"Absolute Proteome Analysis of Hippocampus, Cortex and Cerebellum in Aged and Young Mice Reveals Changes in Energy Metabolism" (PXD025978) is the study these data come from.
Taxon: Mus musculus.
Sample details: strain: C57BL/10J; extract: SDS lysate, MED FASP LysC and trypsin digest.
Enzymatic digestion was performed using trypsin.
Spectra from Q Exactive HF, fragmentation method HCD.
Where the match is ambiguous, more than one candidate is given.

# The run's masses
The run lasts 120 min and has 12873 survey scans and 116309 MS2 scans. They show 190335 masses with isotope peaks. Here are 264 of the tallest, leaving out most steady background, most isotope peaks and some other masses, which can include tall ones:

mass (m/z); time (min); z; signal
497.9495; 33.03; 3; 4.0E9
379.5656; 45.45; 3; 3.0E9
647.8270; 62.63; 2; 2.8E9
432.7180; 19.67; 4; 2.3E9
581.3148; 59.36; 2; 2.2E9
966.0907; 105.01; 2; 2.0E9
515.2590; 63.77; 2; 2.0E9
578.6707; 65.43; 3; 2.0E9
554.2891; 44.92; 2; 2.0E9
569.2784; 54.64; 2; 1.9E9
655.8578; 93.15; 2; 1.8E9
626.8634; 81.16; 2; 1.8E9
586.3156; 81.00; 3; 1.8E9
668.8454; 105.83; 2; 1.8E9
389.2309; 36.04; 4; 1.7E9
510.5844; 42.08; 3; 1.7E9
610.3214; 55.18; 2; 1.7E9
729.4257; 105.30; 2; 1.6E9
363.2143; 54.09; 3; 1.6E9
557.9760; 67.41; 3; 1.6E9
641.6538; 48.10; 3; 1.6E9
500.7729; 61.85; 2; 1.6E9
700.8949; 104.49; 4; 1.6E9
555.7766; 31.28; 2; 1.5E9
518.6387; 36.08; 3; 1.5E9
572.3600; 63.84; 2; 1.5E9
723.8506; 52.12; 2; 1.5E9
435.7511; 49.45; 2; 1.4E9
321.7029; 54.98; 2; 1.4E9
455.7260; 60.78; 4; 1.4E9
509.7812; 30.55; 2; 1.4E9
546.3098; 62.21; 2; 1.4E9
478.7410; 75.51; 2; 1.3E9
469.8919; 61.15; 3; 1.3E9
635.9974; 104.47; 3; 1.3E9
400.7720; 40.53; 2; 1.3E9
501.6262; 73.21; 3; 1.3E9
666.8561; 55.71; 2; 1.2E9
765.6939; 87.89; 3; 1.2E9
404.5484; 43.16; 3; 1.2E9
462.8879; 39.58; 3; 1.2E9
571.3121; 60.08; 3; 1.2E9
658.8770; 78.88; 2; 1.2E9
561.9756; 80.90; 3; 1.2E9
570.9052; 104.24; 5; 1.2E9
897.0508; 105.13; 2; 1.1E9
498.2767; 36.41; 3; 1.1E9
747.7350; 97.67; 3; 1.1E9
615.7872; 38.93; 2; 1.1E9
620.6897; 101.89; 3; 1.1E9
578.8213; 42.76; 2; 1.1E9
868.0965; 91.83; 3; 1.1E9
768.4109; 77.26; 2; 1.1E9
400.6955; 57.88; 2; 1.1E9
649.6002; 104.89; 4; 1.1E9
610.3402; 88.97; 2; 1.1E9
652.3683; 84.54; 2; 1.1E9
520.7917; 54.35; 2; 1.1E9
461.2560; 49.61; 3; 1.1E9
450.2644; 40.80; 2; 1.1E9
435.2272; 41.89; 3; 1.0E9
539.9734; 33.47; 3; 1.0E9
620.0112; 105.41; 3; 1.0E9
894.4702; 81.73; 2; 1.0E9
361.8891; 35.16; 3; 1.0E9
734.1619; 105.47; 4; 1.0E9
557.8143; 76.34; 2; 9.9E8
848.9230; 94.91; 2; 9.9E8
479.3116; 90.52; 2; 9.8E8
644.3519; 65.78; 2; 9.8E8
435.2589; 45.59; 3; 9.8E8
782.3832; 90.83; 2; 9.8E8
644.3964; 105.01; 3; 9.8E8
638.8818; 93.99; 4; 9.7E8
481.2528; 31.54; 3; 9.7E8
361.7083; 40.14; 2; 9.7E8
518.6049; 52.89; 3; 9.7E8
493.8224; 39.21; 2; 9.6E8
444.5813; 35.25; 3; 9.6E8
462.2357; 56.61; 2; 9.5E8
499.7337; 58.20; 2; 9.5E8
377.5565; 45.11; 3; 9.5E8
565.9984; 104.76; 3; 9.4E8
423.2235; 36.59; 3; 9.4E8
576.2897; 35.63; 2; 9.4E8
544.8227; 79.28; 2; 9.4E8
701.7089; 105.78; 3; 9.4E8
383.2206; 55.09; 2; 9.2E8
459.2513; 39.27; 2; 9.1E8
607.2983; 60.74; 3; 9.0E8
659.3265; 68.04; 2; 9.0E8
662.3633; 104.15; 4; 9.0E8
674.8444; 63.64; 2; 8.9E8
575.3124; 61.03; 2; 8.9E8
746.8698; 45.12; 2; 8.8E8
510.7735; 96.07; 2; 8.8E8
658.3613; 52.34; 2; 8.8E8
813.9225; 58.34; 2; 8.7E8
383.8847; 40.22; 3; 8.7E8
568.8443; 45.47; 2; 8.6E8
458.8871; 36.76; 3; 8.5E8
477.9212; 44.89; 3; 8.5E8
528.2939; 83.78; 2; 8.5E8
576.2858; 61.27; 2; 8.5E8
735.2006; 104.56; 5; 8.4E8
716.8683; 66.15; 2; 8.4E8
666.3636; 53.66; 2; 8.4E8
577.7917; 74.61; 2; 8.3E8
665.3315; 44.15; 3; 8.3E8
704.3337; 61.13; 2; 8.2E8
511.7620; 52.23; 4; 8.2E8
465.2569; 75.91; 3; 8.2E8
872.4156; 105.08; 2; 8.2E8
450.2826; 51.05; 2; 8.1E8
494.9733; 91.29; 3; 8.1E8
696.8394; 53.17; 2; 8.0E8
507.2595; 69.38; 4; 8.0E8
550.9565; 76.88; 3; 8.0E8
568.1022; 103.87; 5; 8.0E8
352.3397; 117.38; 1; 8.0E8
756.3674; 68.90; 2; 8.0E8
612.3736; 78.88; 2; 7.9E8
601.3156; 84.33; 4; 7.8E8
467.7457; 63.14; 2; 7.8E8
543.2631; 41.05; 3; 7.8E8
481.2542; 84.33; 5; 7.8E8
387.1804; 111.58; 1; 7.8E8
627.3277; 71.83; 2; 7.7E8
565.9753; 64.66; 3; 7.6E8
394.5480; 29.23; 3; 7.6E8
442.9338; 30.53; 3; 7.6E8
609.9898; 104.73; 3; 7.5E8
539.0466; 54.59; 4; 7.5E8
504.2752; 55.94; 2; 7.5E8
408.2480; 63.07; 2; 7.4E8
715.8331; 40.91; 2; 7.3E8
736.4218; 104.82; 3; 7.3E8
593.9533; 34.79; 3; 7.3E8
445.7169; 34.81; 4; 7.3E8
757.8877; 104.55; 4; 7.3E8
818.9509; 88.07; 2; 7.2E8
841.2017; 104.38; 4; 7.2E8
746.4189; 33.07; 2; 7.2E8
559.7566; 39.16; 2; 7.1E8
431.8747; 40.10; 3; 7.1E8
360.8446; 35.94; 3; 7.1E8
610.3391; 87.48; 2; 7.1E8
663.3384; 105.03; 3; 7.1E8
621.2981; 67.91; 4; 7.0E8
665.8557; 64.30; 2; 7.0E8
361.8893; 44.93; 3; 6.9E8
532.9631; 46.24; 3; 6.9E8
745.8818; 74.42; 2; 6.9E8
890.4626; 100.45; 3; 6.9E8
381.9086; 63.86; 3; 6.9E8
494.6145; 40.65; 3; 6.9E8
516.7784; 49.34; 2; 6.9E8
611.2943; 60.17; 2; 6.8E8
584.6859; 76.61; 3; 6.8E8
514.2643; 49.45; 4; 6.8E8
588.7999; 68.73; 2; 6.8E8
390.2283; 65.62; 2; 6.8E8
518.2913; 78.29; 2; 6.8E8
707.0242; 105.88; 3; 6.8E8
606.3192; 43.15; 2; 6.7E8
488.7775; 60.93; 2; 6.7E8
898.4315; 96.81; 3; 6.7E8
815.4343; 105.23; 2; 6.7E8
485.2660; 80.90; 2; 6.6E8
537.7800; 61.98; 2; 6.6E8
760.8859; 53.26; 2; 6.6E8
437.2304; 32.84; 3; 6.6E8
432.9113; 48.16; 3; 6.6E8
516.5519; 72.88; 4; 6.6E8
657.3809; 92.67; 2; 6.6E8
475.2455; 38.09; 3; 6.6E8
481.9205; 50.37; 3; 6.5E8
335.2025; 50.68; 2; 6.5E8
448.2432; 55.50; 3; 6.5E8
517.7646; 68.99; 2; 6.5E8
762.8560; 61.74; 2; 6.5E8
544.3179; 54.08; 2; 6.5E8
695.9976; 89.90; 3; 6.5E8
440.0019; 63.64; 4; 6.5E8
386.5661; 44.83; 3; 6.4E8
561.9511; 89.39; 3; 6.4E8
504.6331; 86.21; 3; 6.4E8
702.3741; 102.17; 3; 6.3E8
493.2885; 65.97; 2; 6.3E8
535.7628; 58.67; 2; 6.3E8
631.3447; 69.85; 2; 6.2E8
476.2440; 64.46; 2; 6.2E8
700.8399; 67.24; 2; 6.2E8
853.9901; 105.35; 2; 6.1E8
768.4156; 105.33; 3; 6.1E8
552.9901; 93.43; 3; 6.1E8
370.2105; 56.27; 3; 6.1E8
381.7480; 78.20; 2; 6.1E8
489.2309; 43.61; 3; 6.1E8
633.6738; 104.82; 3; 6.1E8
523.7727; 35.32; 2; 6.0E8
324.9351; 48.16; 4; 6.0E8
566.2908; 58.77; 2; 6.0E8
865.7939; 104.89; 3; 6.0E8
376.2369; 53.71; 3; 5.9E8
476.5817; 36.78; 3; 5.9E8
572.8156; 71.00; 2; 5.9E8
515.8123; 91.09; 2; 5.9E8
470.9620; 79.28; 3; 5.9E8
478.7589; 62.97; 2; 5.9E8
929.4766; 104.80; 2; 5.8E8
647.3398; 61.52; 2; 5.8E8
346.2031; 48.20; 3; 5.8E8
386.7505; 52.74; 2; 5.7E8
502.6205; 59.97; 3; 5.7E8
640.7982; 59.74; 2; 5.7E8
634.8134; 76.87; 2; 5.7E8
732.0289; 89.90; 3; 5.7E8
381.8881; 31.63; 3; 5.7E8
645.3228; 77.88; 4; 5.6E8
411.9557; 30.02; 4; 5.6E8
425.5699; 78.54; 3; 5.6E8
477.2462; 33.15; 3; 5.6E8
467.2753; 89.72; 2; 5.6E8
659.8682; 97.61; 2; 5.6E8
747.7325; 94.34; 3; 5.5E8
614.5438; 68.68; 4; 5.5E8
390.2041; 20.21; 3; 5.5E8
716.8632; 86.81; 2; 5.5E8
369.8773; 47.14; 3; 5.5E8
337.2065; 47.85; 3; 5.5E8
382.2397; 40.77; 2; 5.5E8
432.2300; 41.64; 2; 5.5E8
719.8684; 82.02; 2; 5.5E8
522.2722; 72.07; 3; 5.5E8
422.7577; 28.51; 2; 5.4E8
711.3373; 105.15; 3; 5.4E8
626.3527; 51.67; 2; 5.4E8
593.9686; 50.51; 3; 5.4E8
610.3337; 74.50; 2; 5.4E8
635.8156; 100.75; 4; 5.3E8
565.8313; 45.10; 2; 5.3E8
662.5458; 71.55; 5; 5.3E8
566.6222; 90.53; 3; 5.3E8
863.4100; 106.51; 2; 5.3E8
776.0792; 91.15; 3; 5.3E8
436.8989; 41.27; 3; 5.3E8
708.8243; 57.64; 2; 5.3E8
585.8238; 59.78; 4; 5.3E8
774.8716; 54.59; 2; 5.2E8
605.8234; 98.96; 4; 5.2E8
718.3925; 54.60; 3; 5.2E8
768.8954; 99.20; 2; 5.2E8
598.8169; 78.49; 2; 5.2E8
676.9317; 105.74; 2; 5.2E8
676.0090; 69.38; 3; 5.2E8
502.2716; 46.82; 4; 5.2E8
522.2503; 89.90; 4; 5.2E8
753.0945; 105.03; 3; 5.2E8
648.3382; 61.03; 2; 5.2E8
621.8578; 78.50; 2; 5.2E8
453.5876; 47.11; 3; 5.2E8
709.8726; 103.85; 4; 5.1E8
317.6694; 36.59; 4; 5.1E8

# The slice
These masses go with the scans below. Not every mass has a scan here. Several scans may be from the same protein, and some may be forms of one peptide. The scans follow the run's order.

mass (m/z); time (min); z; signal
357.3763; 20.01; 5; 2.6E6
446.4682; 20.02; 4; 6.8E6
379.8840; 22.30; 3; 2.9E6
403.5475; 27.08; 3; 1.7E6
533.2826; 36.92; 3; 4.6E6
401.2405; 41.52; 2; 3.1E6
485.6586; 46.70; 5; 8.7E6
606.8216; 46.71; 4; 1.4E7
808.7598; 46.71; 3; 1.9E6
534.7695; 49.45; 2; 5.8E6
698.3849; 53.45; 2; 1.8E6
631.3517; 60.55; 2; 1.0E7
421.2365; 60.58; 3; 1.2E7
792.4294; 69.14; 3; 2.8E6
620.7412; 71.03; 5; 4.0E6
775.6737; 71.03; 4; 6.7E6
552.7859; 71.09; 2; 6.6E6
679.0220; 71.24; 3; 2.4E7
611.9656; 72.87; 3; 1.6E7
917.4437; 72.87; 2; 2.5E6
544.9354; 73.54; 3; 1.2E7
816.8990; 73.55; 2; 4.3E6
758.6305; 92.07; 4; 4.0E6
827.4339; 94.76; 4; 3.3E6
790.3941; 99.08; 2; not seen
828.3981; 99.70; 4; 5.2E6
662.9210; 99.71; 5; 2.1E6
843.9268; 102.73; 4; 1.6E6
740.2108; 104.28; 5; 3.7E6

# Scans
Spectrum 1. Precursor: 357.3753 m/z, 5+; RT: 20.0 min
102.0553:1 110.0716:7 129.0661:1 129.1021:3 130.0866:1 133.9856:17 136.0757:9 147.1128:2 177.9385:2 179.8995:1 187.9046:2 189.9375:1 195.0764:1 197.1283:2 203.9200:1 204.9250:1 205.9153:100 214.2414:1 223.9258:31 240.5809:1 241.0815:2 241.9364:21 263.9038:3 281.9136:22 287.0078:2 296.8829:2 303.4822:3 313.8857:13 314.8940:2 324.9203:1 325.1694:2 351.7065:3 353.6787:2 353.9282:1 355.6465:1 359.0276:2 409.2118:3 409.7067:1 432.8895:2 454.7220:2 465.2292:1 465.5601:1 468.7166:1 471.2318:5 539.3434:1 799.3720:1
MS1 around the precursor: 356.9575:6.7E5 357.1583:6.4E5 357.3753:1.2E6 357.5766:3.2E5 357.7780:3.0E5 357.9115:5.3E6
Matched peaks: y1+ +K (147.11); y4+ +HRV (539.34); y5++ +Y (351.71); y10+++ (432.89); y11+++ +D (471.23); y1-H2O+ (129.10); y1-NH3+ (130.09); b2-H2O+ (241.08); a1+ (102.06); imm. H (110.07); imm. Y (136.08)
Candidates, best first:
1) EEIDAHRDDYHRVK (confidence 90%)
From: Spectrin beta chain, erythrocytic (Sptb, P15508)

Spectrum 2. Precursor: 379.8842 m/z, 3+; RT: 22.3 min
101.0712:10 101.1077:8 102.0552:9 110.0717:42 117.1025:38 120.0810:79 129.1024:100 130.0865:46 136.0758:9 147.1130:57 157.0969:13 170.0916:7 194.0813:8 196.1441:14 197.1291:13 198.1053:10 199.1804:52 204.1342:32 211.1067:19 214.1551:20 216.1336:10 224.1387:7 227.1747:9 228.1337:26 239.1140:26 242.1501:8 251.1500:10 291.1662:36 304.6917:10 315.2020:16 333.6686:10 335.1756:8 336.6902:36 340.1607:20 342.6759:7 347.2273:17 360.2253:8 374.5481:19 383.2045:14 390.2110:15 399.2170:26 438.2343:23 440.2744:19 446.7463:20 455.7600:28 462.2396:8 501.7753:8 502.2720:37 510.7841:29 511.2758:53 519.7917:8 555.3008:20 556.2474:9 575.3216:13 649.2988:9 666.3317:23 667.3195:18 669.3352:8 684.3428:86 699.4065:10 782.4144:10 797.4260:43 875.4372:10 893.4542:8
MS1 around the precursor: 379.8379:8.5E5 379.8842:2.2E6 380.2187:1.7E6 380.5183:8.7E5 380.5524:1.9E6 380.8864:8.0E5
Matched peaks: y1+ +K (147.11); y3+ +RH (440.27); y4+ +D (555.30); y5+ +E (684.34); y5++ (342.68); y6+ +I (797.43); y6++ (399.22); y7++ +L (455.76); y8++ +Q (519.79); b2+ +VQ (228.13); y1-H2O+ (129.10); y1-NH3+ (130.09); y5-H2O+ (666.33); y5-NH3+ (667.32); y5-H2O++ (333.67); y6-H2O++ (390.21); y8-H2O++ (510.78); y8-NH3++ (511.28); b2-NH3+ (211.11); internal LI-CO (199.18); internal QL-CO (214.16); internal LI (227.17); internal QL (242.15); imm. Q (101.07); imm. K (101.11); imm. E (102.06); imm. H (110.07)
Candidates, best first:
1) VQLIEDRHK (confidence 99%)
From: Spectrin beta chain, erythrocytic (Sptb, P15508)

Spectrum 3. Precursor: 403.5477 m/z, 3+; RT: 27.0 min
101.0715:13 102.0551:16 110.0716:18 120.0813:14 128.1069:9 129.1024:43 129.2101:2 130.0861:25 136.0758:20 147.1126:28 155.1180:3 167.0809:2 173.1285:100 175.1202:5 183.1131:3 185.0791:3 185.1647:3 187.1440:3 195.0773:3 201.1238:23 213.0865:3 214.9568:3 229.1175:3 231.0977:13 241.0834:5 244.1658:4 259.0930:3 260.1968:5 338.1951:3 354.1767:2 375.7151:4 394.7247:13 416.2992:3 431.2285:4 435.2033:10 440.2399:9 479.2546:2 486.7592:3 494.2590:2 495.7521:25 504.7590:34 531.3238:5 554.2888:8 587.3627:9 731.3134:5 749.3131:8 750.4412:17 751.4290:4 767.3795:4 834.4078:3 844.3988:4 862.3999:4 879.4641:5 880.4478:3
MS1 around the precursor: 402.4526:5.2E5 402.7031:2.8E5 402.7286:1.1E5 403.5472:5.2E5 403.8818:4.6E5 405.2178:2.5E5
Matched peaks: y1+ +K (147.11); y2+ +I (260.20); y5+ +GRN (587.36); y6++ +Y (375.72); y7+ +E (879.46); y7++ (440.24); y8++ +E (504.76); y9++ +V (554.29); b2+ +TV (201.12); y1-H2O+ (129.10); y1-NH3+ (130.09); y7-H2O++ (431.23); y8-H2O++ (495.75); b2-H2O+ (183.11); a2+ (173.13); internal VE (229.12); internal EE-CO (231.10); internal EE-H2O (241.08); internal EE (259.09); imm. E (102.06); imm. Y (136.08)
Candidates, best first:
1) TVEEYGRNIK (confidence 99%)
From: Spectrin beta chain, erythrocytic (Sptb, P15508)

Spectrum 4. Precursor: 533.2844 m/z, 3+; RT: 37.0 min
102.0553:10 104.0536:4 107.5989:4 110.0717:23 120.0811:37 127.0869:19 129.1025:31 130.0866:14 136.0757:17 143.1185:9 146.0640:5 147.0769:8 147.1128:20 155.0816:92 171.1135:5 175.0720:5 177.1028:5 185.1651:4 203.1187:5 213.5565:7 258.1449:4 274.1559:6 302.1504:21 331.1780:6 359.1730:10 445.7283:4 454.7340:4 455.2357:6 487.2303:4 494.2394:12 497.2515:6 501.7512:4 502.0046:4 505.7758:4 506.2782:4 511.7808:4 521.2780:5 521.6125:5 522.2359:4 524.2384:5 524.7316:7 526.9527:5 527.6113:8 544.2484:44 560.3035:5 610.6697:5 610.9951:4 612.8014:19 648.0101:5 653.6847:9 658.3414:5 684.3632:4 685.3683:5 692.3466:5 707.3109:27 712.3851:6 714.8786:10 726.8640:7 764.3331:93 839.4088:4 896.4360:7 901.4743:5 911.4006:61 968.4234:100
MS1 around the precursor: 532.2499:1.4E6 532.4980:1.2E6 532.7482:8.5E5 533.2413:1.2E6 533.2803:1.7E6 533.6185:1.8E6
Matched peaks: y1+ +K (147.11); y5+ (560.30); y12++ (712.39); b2+ +SS (175.07); b8+ (901.47); b11++ +HAD (612.80); y1-H2O+ (129.10); y1-NH3+ (130.09); y8-H2O++ (454.73); a2+ (147.08); parent-NH3+++ (527.61); imm. H (110.07)
Candidates, best first:
1) SSDLRLQTHADLNK (confidence 90%)
From: Spectrin beta chain, erythrocytic (Sptb, P15508)

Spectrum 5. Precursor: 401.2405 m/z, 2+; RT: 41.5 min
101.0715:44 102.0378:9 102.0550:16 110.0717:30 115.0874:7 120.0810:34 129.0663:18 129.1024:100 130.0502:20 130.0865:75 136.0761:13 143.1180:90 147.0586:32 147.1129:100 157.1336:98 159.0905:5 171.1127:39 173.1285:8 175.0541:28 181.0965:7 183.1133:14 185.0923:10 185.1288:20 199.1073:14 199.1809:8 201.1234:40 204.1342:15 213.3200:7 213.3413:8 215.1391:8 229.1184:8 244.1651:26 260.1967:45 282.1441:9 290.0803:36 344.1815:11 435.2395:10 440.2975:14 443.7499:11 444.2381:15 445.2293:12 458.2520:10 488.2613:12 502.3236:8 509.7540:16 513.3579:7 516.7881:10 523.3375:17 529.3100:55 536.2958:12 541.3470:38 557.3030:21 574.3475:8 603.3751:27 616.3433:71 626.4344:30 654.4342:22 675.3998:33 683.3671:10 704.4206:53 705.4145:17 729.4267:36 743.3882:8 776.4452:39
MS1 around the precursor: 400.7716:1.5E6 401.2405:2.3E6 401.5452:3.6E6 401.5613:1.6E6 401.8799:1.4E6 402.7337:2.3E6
Matched peaks: y1+ +K (147.11); y2+ +L (260.20); y4+ +LE (502.32); y5+ +T (603.38); y6+ +T (704.42); b2+ +PT (199.11); y1-H2O+ (129.10); y1-NH3+ (130.09); b2-H2O+ (181.10); b3-H2O+ (282.14); a2+ (171.11); internal TLE (344.18); internal TTLE (445.23); imm. E (102.06)
Candidates, best first:
1) PTTLELK (confidence 95%)
From: Spectrin beta chain, erythrocytic (Sptb, P15508)

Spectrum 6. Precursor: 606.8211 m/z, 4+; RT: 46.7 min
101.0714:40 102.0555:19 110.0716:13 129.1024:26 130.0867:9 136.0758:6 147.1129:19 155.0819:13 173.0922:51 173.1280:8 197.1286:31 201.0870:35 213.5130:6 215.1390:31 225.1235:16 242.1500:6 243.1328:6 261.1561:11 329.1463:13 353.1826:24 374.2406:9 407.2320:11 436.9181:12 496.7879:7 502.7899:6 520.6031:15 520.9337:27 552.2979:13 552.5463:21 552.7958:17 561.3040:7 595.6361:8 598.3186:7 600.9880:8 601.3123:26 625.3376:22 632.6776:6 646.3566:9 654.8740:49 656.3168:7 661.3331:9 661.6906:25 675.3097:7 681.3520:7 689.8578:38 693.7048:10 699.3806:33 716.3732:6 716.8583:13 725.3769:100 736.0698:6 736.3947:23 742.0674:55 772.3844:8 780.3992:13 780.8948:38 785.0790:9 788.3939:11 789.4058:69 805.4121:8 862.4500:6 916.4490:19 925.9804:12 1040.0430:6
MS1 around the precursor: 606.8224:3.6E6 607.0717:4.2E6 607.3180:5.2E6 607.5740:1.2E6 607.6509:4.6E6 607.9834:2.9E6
Matched peaks: y1+ +K (147.11); y2+ +N (261.16); y3+ +L (374.24); y11++ (654.87); y11+++ (436.92); y17+++ (632.68); y18+++ +S (661.69); y19+++ +L (699.38); y20+++ +Q (742.07); y21+++ +E (785.08); b2+ +AE (201.09); b3+ +Q (329.15); y1-H2O+ (129.10); y1-NH3+ (130.09); y7-H2O+ (780.40); y11-NH3++ (646.36); y19-NH3++ (1040.04); b15-NH3++ (805.41); a2+ (173.09); imm. Q (101.07); imm. E (102.06); imm. H (110.07)
Candidates, best first:
1) AEQLSAARSSDLRLQTHADLNK (confidence 90%)
From: Spectrin beta chain, erythrocytic (Sptb, P15508)

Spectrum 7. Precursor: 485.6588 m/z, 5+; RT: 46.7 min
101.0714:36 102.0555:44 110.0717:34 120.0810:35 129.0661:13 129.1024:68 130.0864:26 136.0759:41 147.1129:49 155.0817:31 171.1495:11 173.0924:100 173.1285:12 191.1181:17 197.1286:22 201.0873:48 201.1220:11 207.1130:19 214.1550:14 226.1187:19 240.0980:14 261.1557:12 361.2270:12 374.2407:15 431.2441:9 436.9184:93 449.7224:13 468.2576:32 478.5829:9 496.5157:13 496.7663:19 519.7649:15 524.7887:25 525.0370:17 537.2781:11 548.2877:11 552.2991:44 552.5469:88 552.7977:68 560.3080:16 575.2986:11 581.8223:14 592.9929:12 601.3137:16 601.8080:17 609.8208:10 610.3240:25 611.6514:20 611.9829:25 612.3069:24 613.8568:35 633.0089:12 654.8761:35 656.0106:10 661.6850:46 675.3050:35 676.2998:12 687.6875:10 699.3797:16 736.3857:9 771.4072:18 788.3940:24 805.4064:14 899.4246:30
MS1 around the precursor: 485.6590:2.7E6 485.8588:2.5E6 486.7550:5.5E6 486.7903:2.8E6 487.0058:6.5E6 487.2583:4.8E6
The same neutral mass as scan 6, in a different charge state and at about the same time. Recurring here: scan 6's b2+, y1+, y2+, y3+, y11++, y11+++, y18+++ and y19+++.
Matched peaks: y1+ +K (147.11); y2+ +N (261.16); y3+ +L (374.24); y5+ +AD (560.31); y11++ (654.88); y11+++ (436.92); y18+++ (661.69); y19+++ +L (699.38); b2+ +AE (201.09); y1-H2O+ (129.10); y1-NH3+ (130.09); a2+ (173.09); imm. Q (101.07); imm. E (102.06); imm. H (110.07)
Candidates, best first:
1) AEQLSAARSSDLRLQTHADLNK (confidence 90%)
From: Spectrin beta chain, erythrocytic (Sptb, P15508)

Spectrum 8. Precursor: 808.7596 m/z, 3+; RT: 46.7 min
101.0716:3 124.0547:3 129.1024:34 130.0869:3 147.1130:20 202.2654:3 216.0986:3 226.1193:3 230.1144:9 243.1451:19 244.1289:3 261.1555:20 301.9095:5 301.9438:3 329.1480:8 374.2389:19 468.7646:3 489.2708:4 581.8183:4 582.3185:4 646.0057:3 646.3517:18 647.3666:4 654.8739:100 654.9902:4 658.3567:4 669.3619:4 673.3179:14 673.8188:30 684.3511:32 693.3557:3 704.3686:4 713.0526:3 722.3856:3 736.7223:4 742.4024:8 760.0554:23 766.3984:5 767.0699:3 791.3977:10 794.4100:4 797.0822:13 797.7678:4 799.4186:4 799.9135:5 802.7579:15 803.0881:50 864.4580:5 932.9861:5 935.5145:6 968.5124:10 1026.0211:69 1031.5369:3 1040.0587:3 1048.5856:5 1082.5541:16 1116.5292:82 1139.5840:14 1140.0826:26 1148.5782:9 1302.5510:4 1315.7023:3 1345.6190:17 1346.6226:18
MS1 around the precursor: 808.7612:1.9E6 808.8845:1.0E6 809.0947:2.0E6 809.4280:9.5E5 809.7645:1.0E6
Same neutral mass as scan 7, in a different charge state and at about the same time. Recurring here: scan 7's y1+, y2+, y3+ and y11++.
Matched peaks: y1+ +K (147.11); y2+ +N (261.16); y3+ +L (374.24); y4+ +D (489.27); y11++ (654.87); y14++ +SSD (799.42); b3+ +AEQ (329.15); b11+ (1116.53); b13++ +LR (693.36); b16++ +LQT (864.46); b17++ +H (932.99); b18++ +A (968.51); b19++ +D (1026.02); b20++ +L (1082.55); b21++ +N (1139.58); y1-H2O+ (129.10); y1-NH3+ (130.09); y2-H2O+ (243.15); y2-NH3+ (244.13); y11-NH3++ (646.35); y19-NH3++ (1040.06); b13-H2O++ (684.35); parent-H2O+++ (802.76); parent-NH3+++ (803.09); internal QT (230.11); imm. Q (101.07); y14++ iso1 (799.91); b21++ iso1 (1140.08)
Candidates, best first:
1) AEQLSAARSSDLRLQTHADLNK (confidence 90%)
From: Spectrin beta chain, erythrocytic (Sptb, P15508)

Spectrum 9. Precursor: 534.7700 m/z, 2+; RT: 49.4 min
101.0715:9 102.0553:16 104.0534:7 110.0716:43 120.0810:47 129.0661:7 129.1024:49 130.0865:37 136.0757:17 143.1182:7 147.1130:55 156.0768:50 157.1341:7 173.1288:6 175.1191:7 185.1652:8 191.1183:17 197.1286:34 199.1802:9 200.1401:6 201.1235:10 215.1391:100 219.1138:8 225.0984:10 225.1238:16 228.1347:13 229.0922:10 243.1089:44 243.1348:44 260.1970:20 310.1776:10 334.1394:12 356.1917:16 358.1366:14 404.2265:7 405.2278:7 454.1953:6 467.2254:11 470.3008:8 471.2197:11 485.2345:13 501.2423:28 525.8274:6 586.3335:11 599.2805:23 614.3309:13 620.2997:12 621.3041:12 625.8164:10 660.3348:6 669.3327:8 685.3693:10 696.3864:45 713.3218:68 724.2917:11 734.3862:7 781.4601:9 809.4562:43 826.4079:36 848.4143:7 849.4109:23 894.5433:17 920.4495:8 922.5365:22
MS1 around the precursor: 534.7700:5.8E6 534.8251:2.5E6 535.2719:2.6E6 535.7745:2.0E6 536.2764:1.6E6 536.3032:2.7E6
Matched peaks: none
Candidates, best first: not identified

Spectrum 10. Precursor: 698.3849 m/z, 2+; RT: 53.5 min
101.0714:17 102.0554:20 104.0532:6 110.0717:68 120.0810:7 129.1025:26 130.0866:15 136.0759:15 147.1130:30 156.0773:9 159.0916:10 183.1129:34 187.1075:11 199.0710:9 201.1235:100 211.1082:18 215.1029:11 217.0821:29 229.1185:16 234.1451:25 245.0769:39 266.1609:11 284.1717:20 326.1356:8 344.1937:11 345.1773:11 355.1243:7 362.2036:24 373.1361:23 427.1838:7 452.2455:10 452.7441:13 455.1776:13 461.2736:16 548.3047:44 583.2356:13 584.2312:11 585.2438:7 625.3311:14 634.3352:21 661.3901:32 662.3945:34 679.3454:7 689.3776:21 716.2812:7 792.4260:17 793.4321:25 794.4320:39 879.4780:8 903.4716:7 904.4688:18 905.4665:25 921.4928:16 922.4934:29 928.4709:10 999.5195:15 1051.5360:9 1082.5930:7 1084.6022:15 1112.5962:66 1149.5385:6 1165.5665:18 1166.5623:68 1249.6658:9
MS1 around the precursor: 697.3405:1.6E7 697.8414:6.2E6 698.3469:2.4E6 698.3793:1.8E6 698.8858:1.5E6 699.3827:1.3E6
Matched peaks: y1+ +K (147.11); y2+ +H (284.17); y9+ (1082.59); b2+ +DV (215.10); b8+ (928.47); b9+ +A (999.52); b10+ +L (1112.60); b11+ +H (1249.67); b11++ (625.33); y1-H2O+ (129.10); y1-NH3+ (130.09); y2-H2O+ (266.16); a2+ (187.11); a10+ (1084.60); parent-H2O++ (689.38); imm. E (102.06); imm. H (110.07)
Candidates, best first:
1) DVVSERLEALHK (confidence 99%)
From: Spectrin beta chain, erythrocytic (Sptb, P15508)
Further peaks fit a co-eluting peptide: EVDEQMLSVQSK, 2+, precursor 696.84. Ions: b2+ (229.12); y2+ (234.15); y3+ (362.20); y4+ (461.27); y5+ (548.30); y6+ (661.39); y7+ (792.43)

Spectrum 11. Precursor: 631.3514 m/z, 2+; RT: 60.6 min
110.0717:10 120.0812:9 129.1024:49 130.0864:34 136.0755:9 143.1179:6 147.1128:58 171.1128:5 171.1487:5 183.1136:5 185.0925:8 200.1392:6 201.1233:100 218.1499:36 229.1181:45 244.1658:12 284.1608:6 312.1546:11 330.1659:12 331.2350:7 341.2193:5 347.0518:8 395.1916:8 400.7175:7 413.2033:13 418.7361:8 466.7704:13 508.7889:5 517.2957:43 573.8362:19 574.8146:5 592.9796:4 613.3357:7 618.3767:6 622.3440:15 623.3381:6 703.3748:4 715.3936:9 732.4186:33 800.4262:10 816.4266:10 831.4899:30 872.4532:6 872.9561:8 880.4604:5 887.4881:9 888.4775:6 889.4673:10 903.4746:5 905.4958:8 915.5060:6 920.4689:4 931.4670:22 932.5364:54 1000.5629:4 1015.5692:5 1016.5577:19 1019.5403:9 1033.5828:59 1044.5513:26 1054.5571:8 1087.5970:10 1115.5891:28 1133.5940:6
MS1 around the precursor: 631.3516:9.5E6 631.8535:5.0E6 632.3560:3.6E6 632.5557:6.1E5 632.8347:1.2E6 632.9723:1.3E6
Matched peaks: y1+ +K (147.11); y2+ +A (218.15); y3+ +L (331.24); y5+ +RM (618.38); y6+ +N (732.42); y7+ +V (831.49); y8+ +T (932.54); y8++ (466.77); y9+ +T (1033.58); y9++ (517.30); y10++ +L (573.84); b2+ +DL (229.12); b3+ +T (330.17); b7+ (800.43); b7++ (400.72); b8+ +M (931.47); b9+ +L (1044.55); b10+ +A (1115.59); y1-H2O+ (129.10); y1-NH3+ (130.09); y2-H2O+ (200.14); y6-NH3+ (715.39); y8-NH3+ (915.51); y9-H2O+ (1015.57); y9-NH3+ (1016.56); b3-H2O+ (312.15); b4-H2O+ (413.20); a2+ (201.12); a8+ (903.47); a10+ (1087.60); parent-H2O++ (622.34)
Candidates, best first:
1) DLTTVNRMLAK (confidence 99%)
From: Spectrin beta chain, erythrocytic (Sptb, P15508)

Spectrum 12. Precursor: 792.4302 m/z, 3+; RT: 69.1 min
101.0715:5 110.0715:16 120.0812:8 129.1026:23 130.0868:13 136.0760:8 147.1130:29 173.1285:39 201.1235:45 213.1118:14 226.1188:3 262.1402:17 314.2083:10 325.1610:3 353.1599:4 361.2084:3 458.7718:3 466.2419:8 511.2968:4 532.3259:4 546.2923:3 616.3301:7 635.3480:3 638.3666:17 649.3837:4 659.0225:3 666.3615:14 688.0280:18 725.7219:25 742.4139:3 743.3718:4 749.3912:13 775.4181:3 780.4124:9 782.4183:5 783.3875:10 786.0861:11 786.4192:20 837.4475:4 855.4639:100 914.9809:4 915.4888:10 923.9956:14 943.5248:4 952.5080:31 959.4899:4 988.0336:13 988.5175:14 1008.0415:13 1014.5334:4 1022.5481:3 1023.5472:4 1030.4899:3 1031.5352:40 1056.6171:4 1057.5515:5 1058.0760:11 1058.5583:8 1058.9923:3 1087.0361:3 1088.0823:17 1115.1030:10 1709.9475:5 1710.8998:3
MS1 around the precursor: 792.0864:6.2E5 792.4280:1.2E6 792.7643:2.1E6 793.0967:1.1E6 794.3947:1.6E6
Matched peaks: y1+ +K (147.11); y2+ +D (262.14); y3+ +V (361.21); y5+ +GQ (546.29); y8+ +RLQ (943.52); y9+ +I (1056.62); y11++ +QI (649.38); y13++ +GE (742.41); y15+ +PE (1709.95); y15++ (855.46); y16++ +H (924.00); y17++ +G (952.51); y18++ +A (988.03); y19++ +S (1031.54); y19+++ (688.03); y20++ +L (1088.08); y20+++ (725.72); b2+ +SL (201.12); b3+ +L (314.21); b7+ (666.36); b17++ (915.49); b19++ +GQ (1008.04); b21++ +VD (1115.10); y1-H2O+ (129.10); y1-NH3+ (130.09); y16-H2O++ (914.98); y19-H2O++ (1022.55); b6-H2O+ (511.30); b10-H2O++ (466.24); a2+ (173.13); a7+ (638.37); parent-H2O+++ (786.42); internal SAGH (353.16); imm. Q (101.07); imm. H (110.07)
Candidates, best first:
1) SLLSAGHPEGEQIIRLQGQVDK (confidence 99%)
From: Spectrin beta chain, erythrocytic (Sptb, P15508)

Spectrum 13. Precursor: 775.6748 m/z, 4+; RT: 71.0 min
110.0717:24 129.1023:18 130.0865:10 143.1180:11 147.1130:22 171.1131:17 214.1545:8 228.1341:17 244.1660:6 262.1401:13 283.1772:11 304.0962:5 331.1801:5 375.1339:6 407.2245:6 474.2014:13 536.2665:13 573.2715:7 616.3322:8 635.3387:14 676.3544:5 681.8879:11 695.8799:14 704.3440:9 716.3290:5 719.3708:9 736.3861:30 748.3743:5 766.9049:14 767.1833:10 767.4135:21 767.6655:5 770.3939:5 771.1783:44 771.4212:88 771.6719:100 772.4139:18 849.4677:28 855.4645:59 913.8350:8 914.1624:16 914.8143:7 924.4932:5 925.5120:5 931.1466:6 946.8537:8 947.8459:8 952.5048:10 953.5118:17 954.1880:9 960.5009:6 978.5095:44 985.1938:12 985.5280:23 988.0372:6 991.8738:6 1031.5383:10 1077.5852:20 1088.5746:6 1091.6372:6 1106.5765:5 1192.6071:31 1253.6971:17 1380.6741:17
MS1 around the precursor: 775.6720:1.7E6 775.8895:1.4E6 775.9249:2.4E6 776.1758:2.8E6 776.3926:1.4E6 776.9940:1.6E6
Compared with scan 12, this peptide measures about 724.40 Da heavier. Shared peaks include that scan's y1+, y2+, y15++, y17++ and y19++.
Matched peaks: y1+ +K (147.11); y2+ +D (262.14); y15++ (855.46); y16+++ +H (616.33); y17++ +G (952.50); y17+++ (635.34); y19++ +SA (1031.54); y27+++ (953.51); b13+ (1253.70); b14++ +H (695.88); b26+++ (913.84); b27+++ +V (946.85); b28+++ +D (985.19); y1-H2O+ (129.10); y1-NH3+ (130.09); a2+ (214.15); parent-NH3++++ (771.42); imm. H (110.07); parent-NH3++++ iso1 (771.67); b26+++ iso1 (914.16); b28+++ iso1 (985.53)
Candidates, best first:
1) QLAGRAQSLLSAGHPEGEQIIRLQGQVDK (confidence 90%)
From: Spectrin beta chain, erythrocytic (Sptb, P15508)

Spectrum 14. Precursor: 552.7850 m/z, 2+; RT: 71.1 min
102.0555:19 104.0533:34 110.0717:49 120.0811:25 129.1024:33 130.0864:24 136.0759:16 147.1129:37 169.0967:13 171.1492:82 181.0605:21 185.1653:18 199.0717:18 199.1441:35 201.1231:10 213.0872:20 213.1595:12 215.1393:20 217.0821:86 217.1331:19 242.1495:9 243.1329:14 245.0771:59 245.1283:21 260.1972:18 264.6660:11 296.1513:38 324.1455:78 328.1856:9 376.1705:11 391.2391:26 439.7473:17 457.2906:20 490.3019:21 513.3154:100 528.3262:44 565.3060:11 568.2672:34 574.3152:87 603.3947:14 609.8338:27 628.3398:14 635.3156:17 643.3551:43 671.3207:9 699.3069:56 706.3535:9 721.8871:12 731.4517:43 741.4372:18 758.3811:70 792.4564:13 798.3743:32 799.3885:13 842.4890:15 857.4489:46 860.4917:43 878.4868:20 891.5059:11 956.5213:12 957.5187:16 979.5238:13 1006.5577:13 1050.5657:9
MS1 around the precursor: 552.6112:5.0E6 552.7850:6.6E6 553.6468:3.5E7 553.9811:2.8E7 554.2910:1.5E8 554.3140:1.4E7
Matched peaks: y1+ +K (147.11); y2+ +L (260.20); y3+ +M (391.24); y4+ +V (490.30); y5+ +I (603.39); y7+ +GA (731.45); y8+ +E (860.49); b2+ +DE (245.08); y1-H2O+ (129.10); y1-NH3+ (130.09); y8-H2O+ (842.49); a2+ (217.08); internal GAI (242.15); imm. E (102.06); imm. M (104.05)
Candidates, best first:
1) DEEGAIVMLK (confidence 99%)
From: Spectrin beta chain, erythrocytic (Sptb, P15508)

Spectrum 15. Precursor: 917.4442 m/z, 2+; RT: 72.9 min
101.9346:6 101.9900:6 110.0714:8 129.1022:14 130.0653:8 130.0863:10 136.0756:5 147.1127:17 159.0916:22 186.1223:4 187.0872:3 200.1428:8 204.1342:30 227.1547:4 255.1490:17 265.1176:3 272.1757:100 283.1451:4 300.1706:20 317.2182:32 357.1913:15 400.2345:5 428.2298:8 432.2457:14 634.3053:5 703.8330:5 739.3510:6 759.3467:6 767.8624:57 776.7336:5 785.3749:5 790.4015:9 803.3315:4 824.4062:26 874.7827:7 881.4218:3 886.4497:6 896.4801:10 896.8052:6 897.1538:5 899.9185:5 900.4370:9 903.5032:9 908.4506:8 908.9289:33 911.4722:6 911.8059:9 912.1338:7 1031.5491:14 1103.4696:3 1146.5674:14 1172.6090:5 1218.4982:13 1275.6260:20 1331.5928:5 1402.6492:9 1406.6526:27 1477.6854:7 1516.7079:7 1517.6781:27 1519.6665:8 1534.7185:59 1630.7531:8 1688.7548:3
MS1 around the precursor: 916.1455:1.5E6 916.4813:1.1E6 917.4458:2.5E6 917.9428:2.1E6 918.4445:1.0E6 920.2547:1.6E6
Matched peaks: y1+ +K (147.11); y2+ +G (204.13); y3+ +L (317.22); y4+ +D (432.25); y6+ +SD (634.31); y7+ +R (790.40); y9+ +QL (1031.55); y10+ +D (1146.57); y11+ +E (1275.63); y12+ +M (1406.65); y12++ (703.83); y13+ +A (1477.69); y13++ (739.35); y14+ +G (1534.72); y14++ (767.86); y15++ +I (824.41); b2+ +WI (300.17); b3+ +G (357.19); b4+ +A (428.23); b12+ (1402.65); b13+ +D (1517.68); b14+ +L (1630.75); y1-H2O+ (129.10); y1-NH3+ (130.09); y2-H2O+ (186.12); y14-H2O+ (1516.71); a2+ (272.18); a4+ (400.23); parent-NH3++ (908.93); imm. W (159.09)
Candidates, best first:
1) WIGAMEDQLRSDDLGK (confidence 99%)
From: Spectrin beta chain, erythrocytic (Sptb, P15508)

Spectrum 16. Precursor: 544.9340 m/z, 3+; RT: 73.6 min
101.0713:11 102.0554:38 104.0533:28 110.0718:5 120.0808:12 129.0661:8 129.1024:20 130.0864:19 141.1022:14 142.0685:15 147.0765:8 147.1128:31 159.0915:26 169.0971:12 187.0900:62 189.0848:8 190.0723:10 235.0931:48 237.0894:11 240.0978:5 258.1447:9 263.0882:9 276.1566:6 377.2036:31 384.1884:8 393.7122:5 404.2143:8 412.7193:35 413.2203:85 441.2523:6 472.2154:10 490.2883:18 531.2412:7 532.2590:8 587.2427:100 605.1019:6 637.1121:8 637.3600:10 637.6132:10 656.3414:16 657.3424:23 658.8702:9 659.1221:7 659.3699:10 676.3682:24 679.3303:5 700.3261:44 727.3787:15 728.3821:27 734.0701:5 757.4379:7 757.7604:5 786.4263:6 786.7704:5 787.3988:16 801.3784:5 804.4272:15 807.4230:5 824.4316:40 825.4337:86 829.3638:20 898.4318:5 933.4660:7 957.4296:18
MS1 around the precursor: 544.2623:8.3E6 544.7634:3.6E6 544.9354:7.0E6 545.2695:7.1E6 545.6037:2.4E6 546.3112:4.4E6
Matched peaks: y1+ +K (147.11); y2+ +E (276.16); y3+ +T (377.20); y4+ +I (490.29); y5+ +W (676.37); y6+ +Q (804.43); y7+ +E (933.47); b4+ (472.22); b5+ +D (587.24); b6+ +L (700.33); b7+ +E (829.36); b8+ +Q (957.43); b11++ +WIT (679.33); y1-H2O+ (129.10); y1-NH3+ (130.09); y2-H2O+ (258.14); y6-NH3+ (787.40); y6-H2O++ (393.71); a7+ (801.38); imm. Q (101.07); imm. E (102.06); imm. W (159.09)
Candidates, best first:
1) READDLEQWITEK (confidence 99%)
From: Spectrin beta chain, erythrocytic (Sptb, P15508)
Further peaks fit a co-eluting peptide: MMPASQFFK, 2+, precursor 543.76. Ions: b2+ (263.09); y3+ (441.25); y5+ (656.34); y6+ (727.38); y7+ (824.43)

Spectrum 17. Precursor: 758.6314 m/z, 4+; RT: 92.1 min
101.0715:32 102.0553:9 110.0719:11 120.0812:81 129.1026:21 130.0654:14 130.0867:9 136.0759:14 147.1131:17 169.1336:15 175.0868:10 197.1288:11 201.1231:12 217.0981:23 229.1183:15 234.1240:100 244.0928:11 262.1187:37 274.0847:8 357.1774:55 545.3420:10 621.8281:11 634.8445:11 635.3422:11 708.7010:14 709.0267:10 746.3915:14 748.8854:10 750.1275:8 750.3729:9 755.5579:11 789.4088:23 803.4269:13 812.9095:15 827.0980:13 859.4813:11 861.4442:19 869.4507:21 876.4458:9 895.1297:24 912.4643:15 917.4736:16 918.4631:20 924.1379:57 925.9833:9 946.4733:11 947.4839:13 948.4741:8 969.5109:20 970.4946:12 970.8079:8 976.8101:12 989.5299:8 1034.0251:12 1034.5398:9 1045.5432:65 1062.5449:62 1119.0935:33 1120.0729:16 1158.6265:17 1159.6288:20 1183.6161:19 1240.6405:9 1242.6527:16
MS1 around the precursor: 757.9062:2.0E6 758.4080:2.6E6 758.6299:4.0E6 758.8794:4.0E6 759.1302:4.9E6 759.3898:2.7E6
Matched peaks: y1+ +K (147.11); y4+ +IRE (545.34); y6+ +DE (789.41); y7+ +S (876.45); y8+ +A (947.48); y12++ (748.89); y13++ +Q (812.91); y14++ +L (869.45); y15++ +L (925.98); y16++ +S (969.51); y17++ +E (1034.03); y18++ +G (1062.54); y18+++ (708.70); y19++ +L (1119.09); y19+++ (746.39); y20++ +E (1183.62); y21+++ +L (827.10); y22+++ +C (861.44); y23+++ +T (895.13); y24+++ +S (924.14); b2+ +NF (262.12); y1-H2O+ (129.10); y1-NH3+ (130.09); y15-NH3++ (917.47); a2+ (234.12); internal SL (201.12); imm. Q (101.07); imm. E (102.06); imm. H (110.07); imm. F (120.08)
Candidates, best first:
1) NFSTCLELGESLLQRQHQASDEIREK (confidence 99%)
From: Spectrin beta chain, erythrocytic (Sptb, P15508)
Further peaks fit a co-eluting peptide: LDQIGEDELELLK, 2+, precursor 757.91. Ions: b2+ (229.12); b3+ (357.18); y7+ (859.48); y9+ (1045.54); y10+ (1158.63)

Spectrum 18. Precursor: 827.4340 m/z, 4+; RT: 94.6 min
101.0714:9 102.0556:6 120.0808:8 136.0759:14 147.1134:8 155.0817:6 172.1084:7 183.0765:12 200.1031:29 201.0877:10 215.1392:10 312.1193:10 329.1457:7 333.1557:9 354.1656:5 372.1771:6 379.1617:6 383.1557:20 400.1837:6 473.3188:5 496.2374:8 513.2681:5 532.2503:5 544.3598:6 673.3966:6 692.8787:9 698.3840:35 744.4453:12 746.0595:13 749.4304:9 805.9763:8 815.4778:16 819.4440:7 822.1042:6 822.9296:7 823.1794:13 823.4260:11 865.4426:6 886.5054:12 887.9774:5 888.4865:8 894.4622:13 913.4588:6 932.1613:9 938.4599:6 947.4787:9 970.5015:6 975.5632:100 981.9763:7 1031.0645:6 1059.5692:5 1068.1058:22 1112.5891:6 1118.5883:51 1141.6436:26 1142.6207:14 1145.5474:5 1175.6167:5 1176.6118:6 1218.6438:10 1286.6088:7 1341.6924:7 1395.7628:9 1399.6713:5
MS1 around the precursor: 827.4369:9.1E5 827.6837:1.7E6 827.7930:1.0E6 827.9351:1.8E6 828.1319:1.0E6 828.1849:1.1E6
Matched peaks: y1+ +K (147.11); y4+ +GIR (473.32); y5+ +A (544.36); y6+ +E (673.40); y7+ +A (744.45); y8+ +A (815.48); y9+ +A (886.51); y14+ (1395.76); y14++ (698.38); y16++ +LE (819.44); y17++ +H (887.98); y22++ (1176.61); y24+++ +NQ (865.44); y25+++ +S (894.46); y26+++ +L (932.16); b2+ +QA (200.10); b3+ +E (329.15); b4+ +A (400.18); b5+ +I (513.27); b2-NH3+ (183.08); b3-NH3+ (312.12); b4-NH3+ (383.16); b5-NH3+ (496.24); b9-NH3+ (938.46); b17-H2O++ (947.48); b21-H2O++ (1145.55); a1+ (101.07); a2+ (172.11); parent-H2O++++ (822.93); parent-NH3++++ (823.18); internal AE (201.09); internal TL (215.14); imm. E (102.06); imm. Y (136.08); parent-NH3++++ iso1 (823.43); y17++ iso1 (888.49)
Candidates, best first:
1) QAEAILSNQEYTLAHLEPPDSLAAAEAGIRK (confidence 99%)
From: Spectrin beta chain, erythrocytic (Sptb, P15508)

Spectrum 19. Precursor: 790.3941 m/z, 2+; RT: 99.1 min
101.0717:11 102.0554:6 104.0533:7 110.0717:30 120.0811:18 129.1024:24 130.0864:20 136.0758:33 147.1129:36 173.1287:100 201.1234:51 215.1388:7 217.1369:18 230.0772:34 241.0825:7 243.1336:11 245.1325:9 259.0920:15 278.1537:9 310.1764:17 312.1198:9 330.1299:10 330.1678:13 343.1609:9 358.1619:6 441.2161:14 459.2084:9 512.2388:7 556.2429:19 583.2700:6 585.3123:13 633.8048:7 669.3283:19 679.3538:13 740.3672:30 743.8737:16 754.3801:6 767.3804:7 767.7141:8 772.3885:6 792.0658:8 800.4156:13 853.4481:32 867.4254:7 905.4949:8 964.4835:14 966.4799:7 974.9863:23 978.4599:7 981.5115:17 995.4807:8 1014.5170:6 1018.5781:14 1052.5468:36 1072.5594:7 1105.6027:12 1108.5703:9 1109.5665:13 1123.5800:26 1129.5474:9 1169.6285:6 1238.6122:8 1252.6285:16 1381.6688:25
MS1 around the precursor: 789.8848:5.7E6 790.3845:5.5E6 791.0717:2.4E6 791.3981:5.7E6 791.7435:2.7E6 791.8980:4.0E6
Matched peaks: none
Candidates, best first: no peptide assigned

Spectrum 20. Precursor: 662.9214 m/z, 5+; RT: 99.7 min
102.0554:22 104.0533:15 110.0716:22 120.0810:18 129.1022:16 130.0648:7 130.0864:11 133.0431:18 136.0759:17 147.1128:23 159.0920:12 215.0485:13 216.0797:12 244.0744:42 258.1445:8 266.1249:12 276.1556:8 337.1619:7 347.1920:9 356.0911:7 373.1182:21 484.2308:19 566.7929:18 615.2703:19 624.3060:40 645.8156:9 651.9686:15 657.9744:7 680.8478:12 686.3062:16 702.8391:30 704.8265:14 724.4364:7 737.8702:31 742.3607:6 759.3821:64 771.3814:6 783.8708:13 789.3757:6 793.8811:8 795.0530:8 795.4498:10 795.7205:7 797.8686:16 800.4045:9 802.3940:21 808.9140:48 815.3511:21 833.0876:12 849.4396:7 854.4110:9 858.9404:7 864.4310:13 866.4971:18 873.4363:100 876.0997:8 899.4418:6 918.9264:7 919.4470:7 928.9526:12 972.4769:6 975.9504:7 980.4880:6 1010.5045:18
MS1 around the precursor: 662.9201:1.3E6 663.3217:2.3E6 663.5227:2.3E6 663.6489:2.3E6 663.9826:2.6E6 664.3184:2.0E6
Matched peaks: y1+ +K (147.11); y2+ +E (276.16); y3+ +A (347.19); y10++ (566.79); y11++ +D (624.31); y12++ +I (680.85); y13++ +N (737.87); y14++ +E (802.39); y15++ +L (858.94); y17++ +GW (980.49); y19+++ +HQ (742.36); y20+++ +S (771.38); y21+++ +A (795.05); y24+++ +AEL (899.44); b2+ +HQ (266.12); b3+ +A (337.16); b4+ +F (484.23); b5+ +M (615.27); b6+ +A (686.31); b7+ +E (815.35); b13++ (704.83); b14++ +W (797.87); b15++ +L (854.41); b16++ +E (918.93); b17++ +N (975.95); y1-H2O+ (129.10); y1-NH3+ (130.09); y2-H2O+ (258.14); y14-NH3++ (793.88); imm. E (102.06); imm. M (104.05); imm. H (110.07); imm. F (120.08); imm. W (159.09)
Candidates, best first:
1) HQAFMAELASHQGWLENIDAEGRQLMAEK (confidence 99%)
From: Spectrin beta chain, erythrocytic (Sptb, P15508)

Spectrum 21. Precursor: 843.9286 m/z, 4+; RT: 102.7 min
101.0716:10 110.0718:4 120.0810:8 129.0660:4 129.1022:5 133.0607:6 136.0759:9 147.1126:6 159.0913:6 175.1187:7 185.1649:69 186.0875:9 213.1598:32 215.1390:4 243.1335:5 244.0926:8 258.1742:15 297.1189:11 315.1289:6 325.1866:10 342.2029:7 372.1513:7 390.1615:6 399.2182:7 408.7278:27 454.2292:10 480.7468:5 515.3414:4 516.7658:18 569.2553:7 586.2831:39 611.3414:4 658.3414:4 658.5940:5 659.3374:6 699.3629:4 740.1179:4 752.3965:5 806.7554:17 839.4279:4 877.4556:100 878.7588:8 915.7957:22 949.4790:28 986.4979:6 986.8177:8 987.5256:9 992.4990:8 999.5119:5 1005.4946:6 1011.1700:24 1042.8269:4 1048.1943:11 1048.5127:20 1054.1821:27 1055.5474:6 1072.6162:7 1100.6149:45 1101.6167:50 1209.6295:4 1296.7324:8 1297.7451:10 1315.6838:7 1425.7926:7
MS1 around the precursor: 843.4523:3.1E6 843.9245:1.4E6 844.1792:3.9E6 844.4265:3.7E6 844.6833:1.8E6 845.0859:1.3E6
Matched peaks: y1+ +R (175.12); y4+ +ALR (515.34); y4++ (258.17); y6++ +WD (408.73); y8++ +TD (516.77); y11++ +GLD (659.34); y19+++ (752.40); y20++ +Y (1209.63); y20+++ (806.76); y22++ +PD (1315.68); y22+++ (877.46); y23+++ +D (915.80); y24+++ +T (949.48); y26+++ +GQ (1011.17); y27+++ +E (1054.18); b2+ +VI (213.16); b3+ +E (342.20); y18-NH3++ (1055.55); b19-NH3++ (1048.51); a2+ (185.16); parent-H2O++++ (839.43); internal GQ (186.09); internal IE-CO (215.14); internal IE (243.13); internal EGQ-H2O (297.12); internal EGQ (315.13); imm. Q (101.07); imm. Y (136.08); imm. W (159.09)
Candidates, best first:
1) VIEGQTDPDYQLLGQRLEGLDTDWDALRR (confidence 90%)
From: Spectrin beta chain, erythrocytic (Sptb, P15508)

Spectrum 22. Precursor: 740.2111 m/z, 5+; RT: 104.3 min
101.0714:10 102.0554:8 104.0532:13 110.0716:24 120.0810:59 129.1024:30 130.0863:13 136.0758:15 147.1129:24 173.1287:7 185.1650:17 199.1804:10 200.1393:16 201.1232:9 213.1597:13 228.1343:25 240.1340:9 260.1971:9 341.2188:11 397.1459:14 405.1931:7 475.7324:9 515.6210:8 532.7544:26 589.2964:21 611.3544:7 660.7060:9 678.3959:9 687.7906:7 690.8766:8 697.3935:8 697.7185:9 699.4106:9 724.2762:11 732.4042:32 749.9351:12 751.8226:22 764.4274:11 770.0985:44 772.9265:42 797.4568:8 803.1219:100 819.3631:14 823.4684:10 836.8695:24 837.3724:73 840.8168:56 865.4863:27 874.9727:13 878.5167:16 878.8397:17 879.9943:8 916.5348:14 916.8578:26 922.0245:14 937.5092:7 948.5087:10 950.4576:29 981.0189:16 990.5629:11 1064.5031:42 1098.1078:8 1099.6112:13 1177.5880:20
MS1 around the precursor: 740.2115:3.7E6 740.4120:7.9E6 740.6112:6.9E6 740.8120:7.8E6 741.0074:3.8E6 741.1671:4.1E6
Matched peaks: y1+ +K (147.11); y2+ +L (260.20); y10++ (611.35); y13++ +PPE (772.93); y13+++ (515.62); y15++ +GK (865.49); y16++ +L (922.02); y17++ +H (990.56); y17+++ (660.71); y19++ +SQ (1098.11); y19+++ (732.40); y20+++ +L (770.10); y21+++ +V (803.12); y22+++ +I (840.82); y23+++ +L (878.52); y24+++ +N (916.53); b4+ (397.15); b8+ (837.37); b9+ +I (950.46); b9++ (475.73); b10+ +N (1064.50); b10++ (532.75); b11+ +L (1177.59); b11++ (589.30); y1-H2O+ (129.10); y1-NH3+ (130.09); b8-H2O+ (819.36); internal LS-CO (173.13); internal IV-CO (185.17); internal IN-CO (200.14); internal LS (201.12); internal IV (213.16); internal IN (228.13); internal LIN (341.22); imm. Q (101.07); imm. E (102.06); imm. H (110.07); imm. Y (136.08)
Candidates, best first:
1) DSGHPETLINLIVLSQHLGKPPEVTNRYLSQLK (confidence 99%)
From: Coatomer subunit epsilon (Cope, O89079)

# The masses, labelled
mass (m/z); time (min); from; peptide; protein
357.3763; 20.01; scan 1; EEIDAHRDDYHRVK; Sptb
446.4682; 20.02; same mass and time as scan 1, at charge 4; EEIDAHRDDYHRVK; Sptb
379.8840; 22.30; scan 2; VQLIEDRHK; Sptb
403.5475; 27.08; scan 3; TVEEYGRNIK; Sptb
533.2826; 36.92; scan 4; SSDLRLQTHADLNK; Sptb
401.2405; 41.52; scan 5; PTTLELK; Sptb
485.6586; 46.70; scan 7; AEQLSAARSSDLRLQTHADLNK; Sptb
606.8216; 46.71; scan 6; AEQLSAARSSDLRLQTHADLNK; Sptb
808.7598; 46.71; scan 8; AEQLSAARSSDLRLQTHADLNK; Sptb
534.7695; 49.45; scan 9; not assigned; -
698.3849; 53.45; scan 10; DVVSERLEALHK; Sptb
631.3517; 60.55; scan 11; DLTTVNRMLAK; Sptb
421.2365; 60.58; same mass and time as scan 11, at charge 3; DLTTVNRMLAK; Sptb
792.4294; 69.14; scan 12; SLLSAGHPEGEQIIRLQGQVDK; Sptb
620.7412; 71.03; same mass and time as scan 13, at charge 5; QLAGRAQSLLSAGHPEGEQIIRLQGQVDK; Sptb
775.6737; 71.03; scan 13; QLAGRAQSLLSAGHPEGEQIIRLQGQVDK; Sptb
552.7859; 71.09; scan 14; DEEGAIVMLK; Sptb
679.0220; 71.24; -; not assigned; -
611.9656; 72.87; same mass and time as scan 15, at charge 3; WIGAMEDQLRSDDLGK; Sptb
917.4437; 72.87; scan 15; WIGAMEDQLRSDDLGK; Sptb
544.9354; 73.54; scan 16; READDLEQWITEK; Sptb
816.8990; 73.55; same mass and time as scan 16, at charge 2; READDLEQWITEK; Sptb
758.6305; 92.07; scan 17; NFSTCLELGESLLQRQHQASDEIREK; Sptb
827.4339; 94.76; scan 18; QAEAILSNQEYTLAHLEPPDSLAAAEAGIRK; Sptb
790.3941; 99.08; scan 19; not assigned; -
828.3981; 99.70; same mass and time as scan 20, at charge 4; HQAFMAELASHQGWLENIDAEGRQLMAEK; Sptb
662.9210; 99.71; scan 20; HQAFMAELASHQGWLENIDAEGRQLMAEK; Sptb
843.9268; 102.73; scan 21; VIEGQTDPDYQLLGQRLEGLDTDWDALRR; Sptb
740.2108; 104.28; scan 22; DSGHPETLINLIVLSQHLGKPPEVTNRYLSQLK; Cope

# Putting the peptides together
- Scans 1, 2, 3, 4, 5, 6, 7, 8, 10, 11, 12, 13, 14, 15, 16, 17, 18, 20 and 21: 17 peptides of Spectrin beta chain, erythrocytic (Sptb, P15508). These scans cover residues 1100-1113, 1119-1147, 1171-1201, 1241-1249, 1307-1335, 1340-1351, 1364-1412, 1607-1616, 1624-1662, 1689-1701, 1949-1974 and 2062-2068 of its 2128 residues.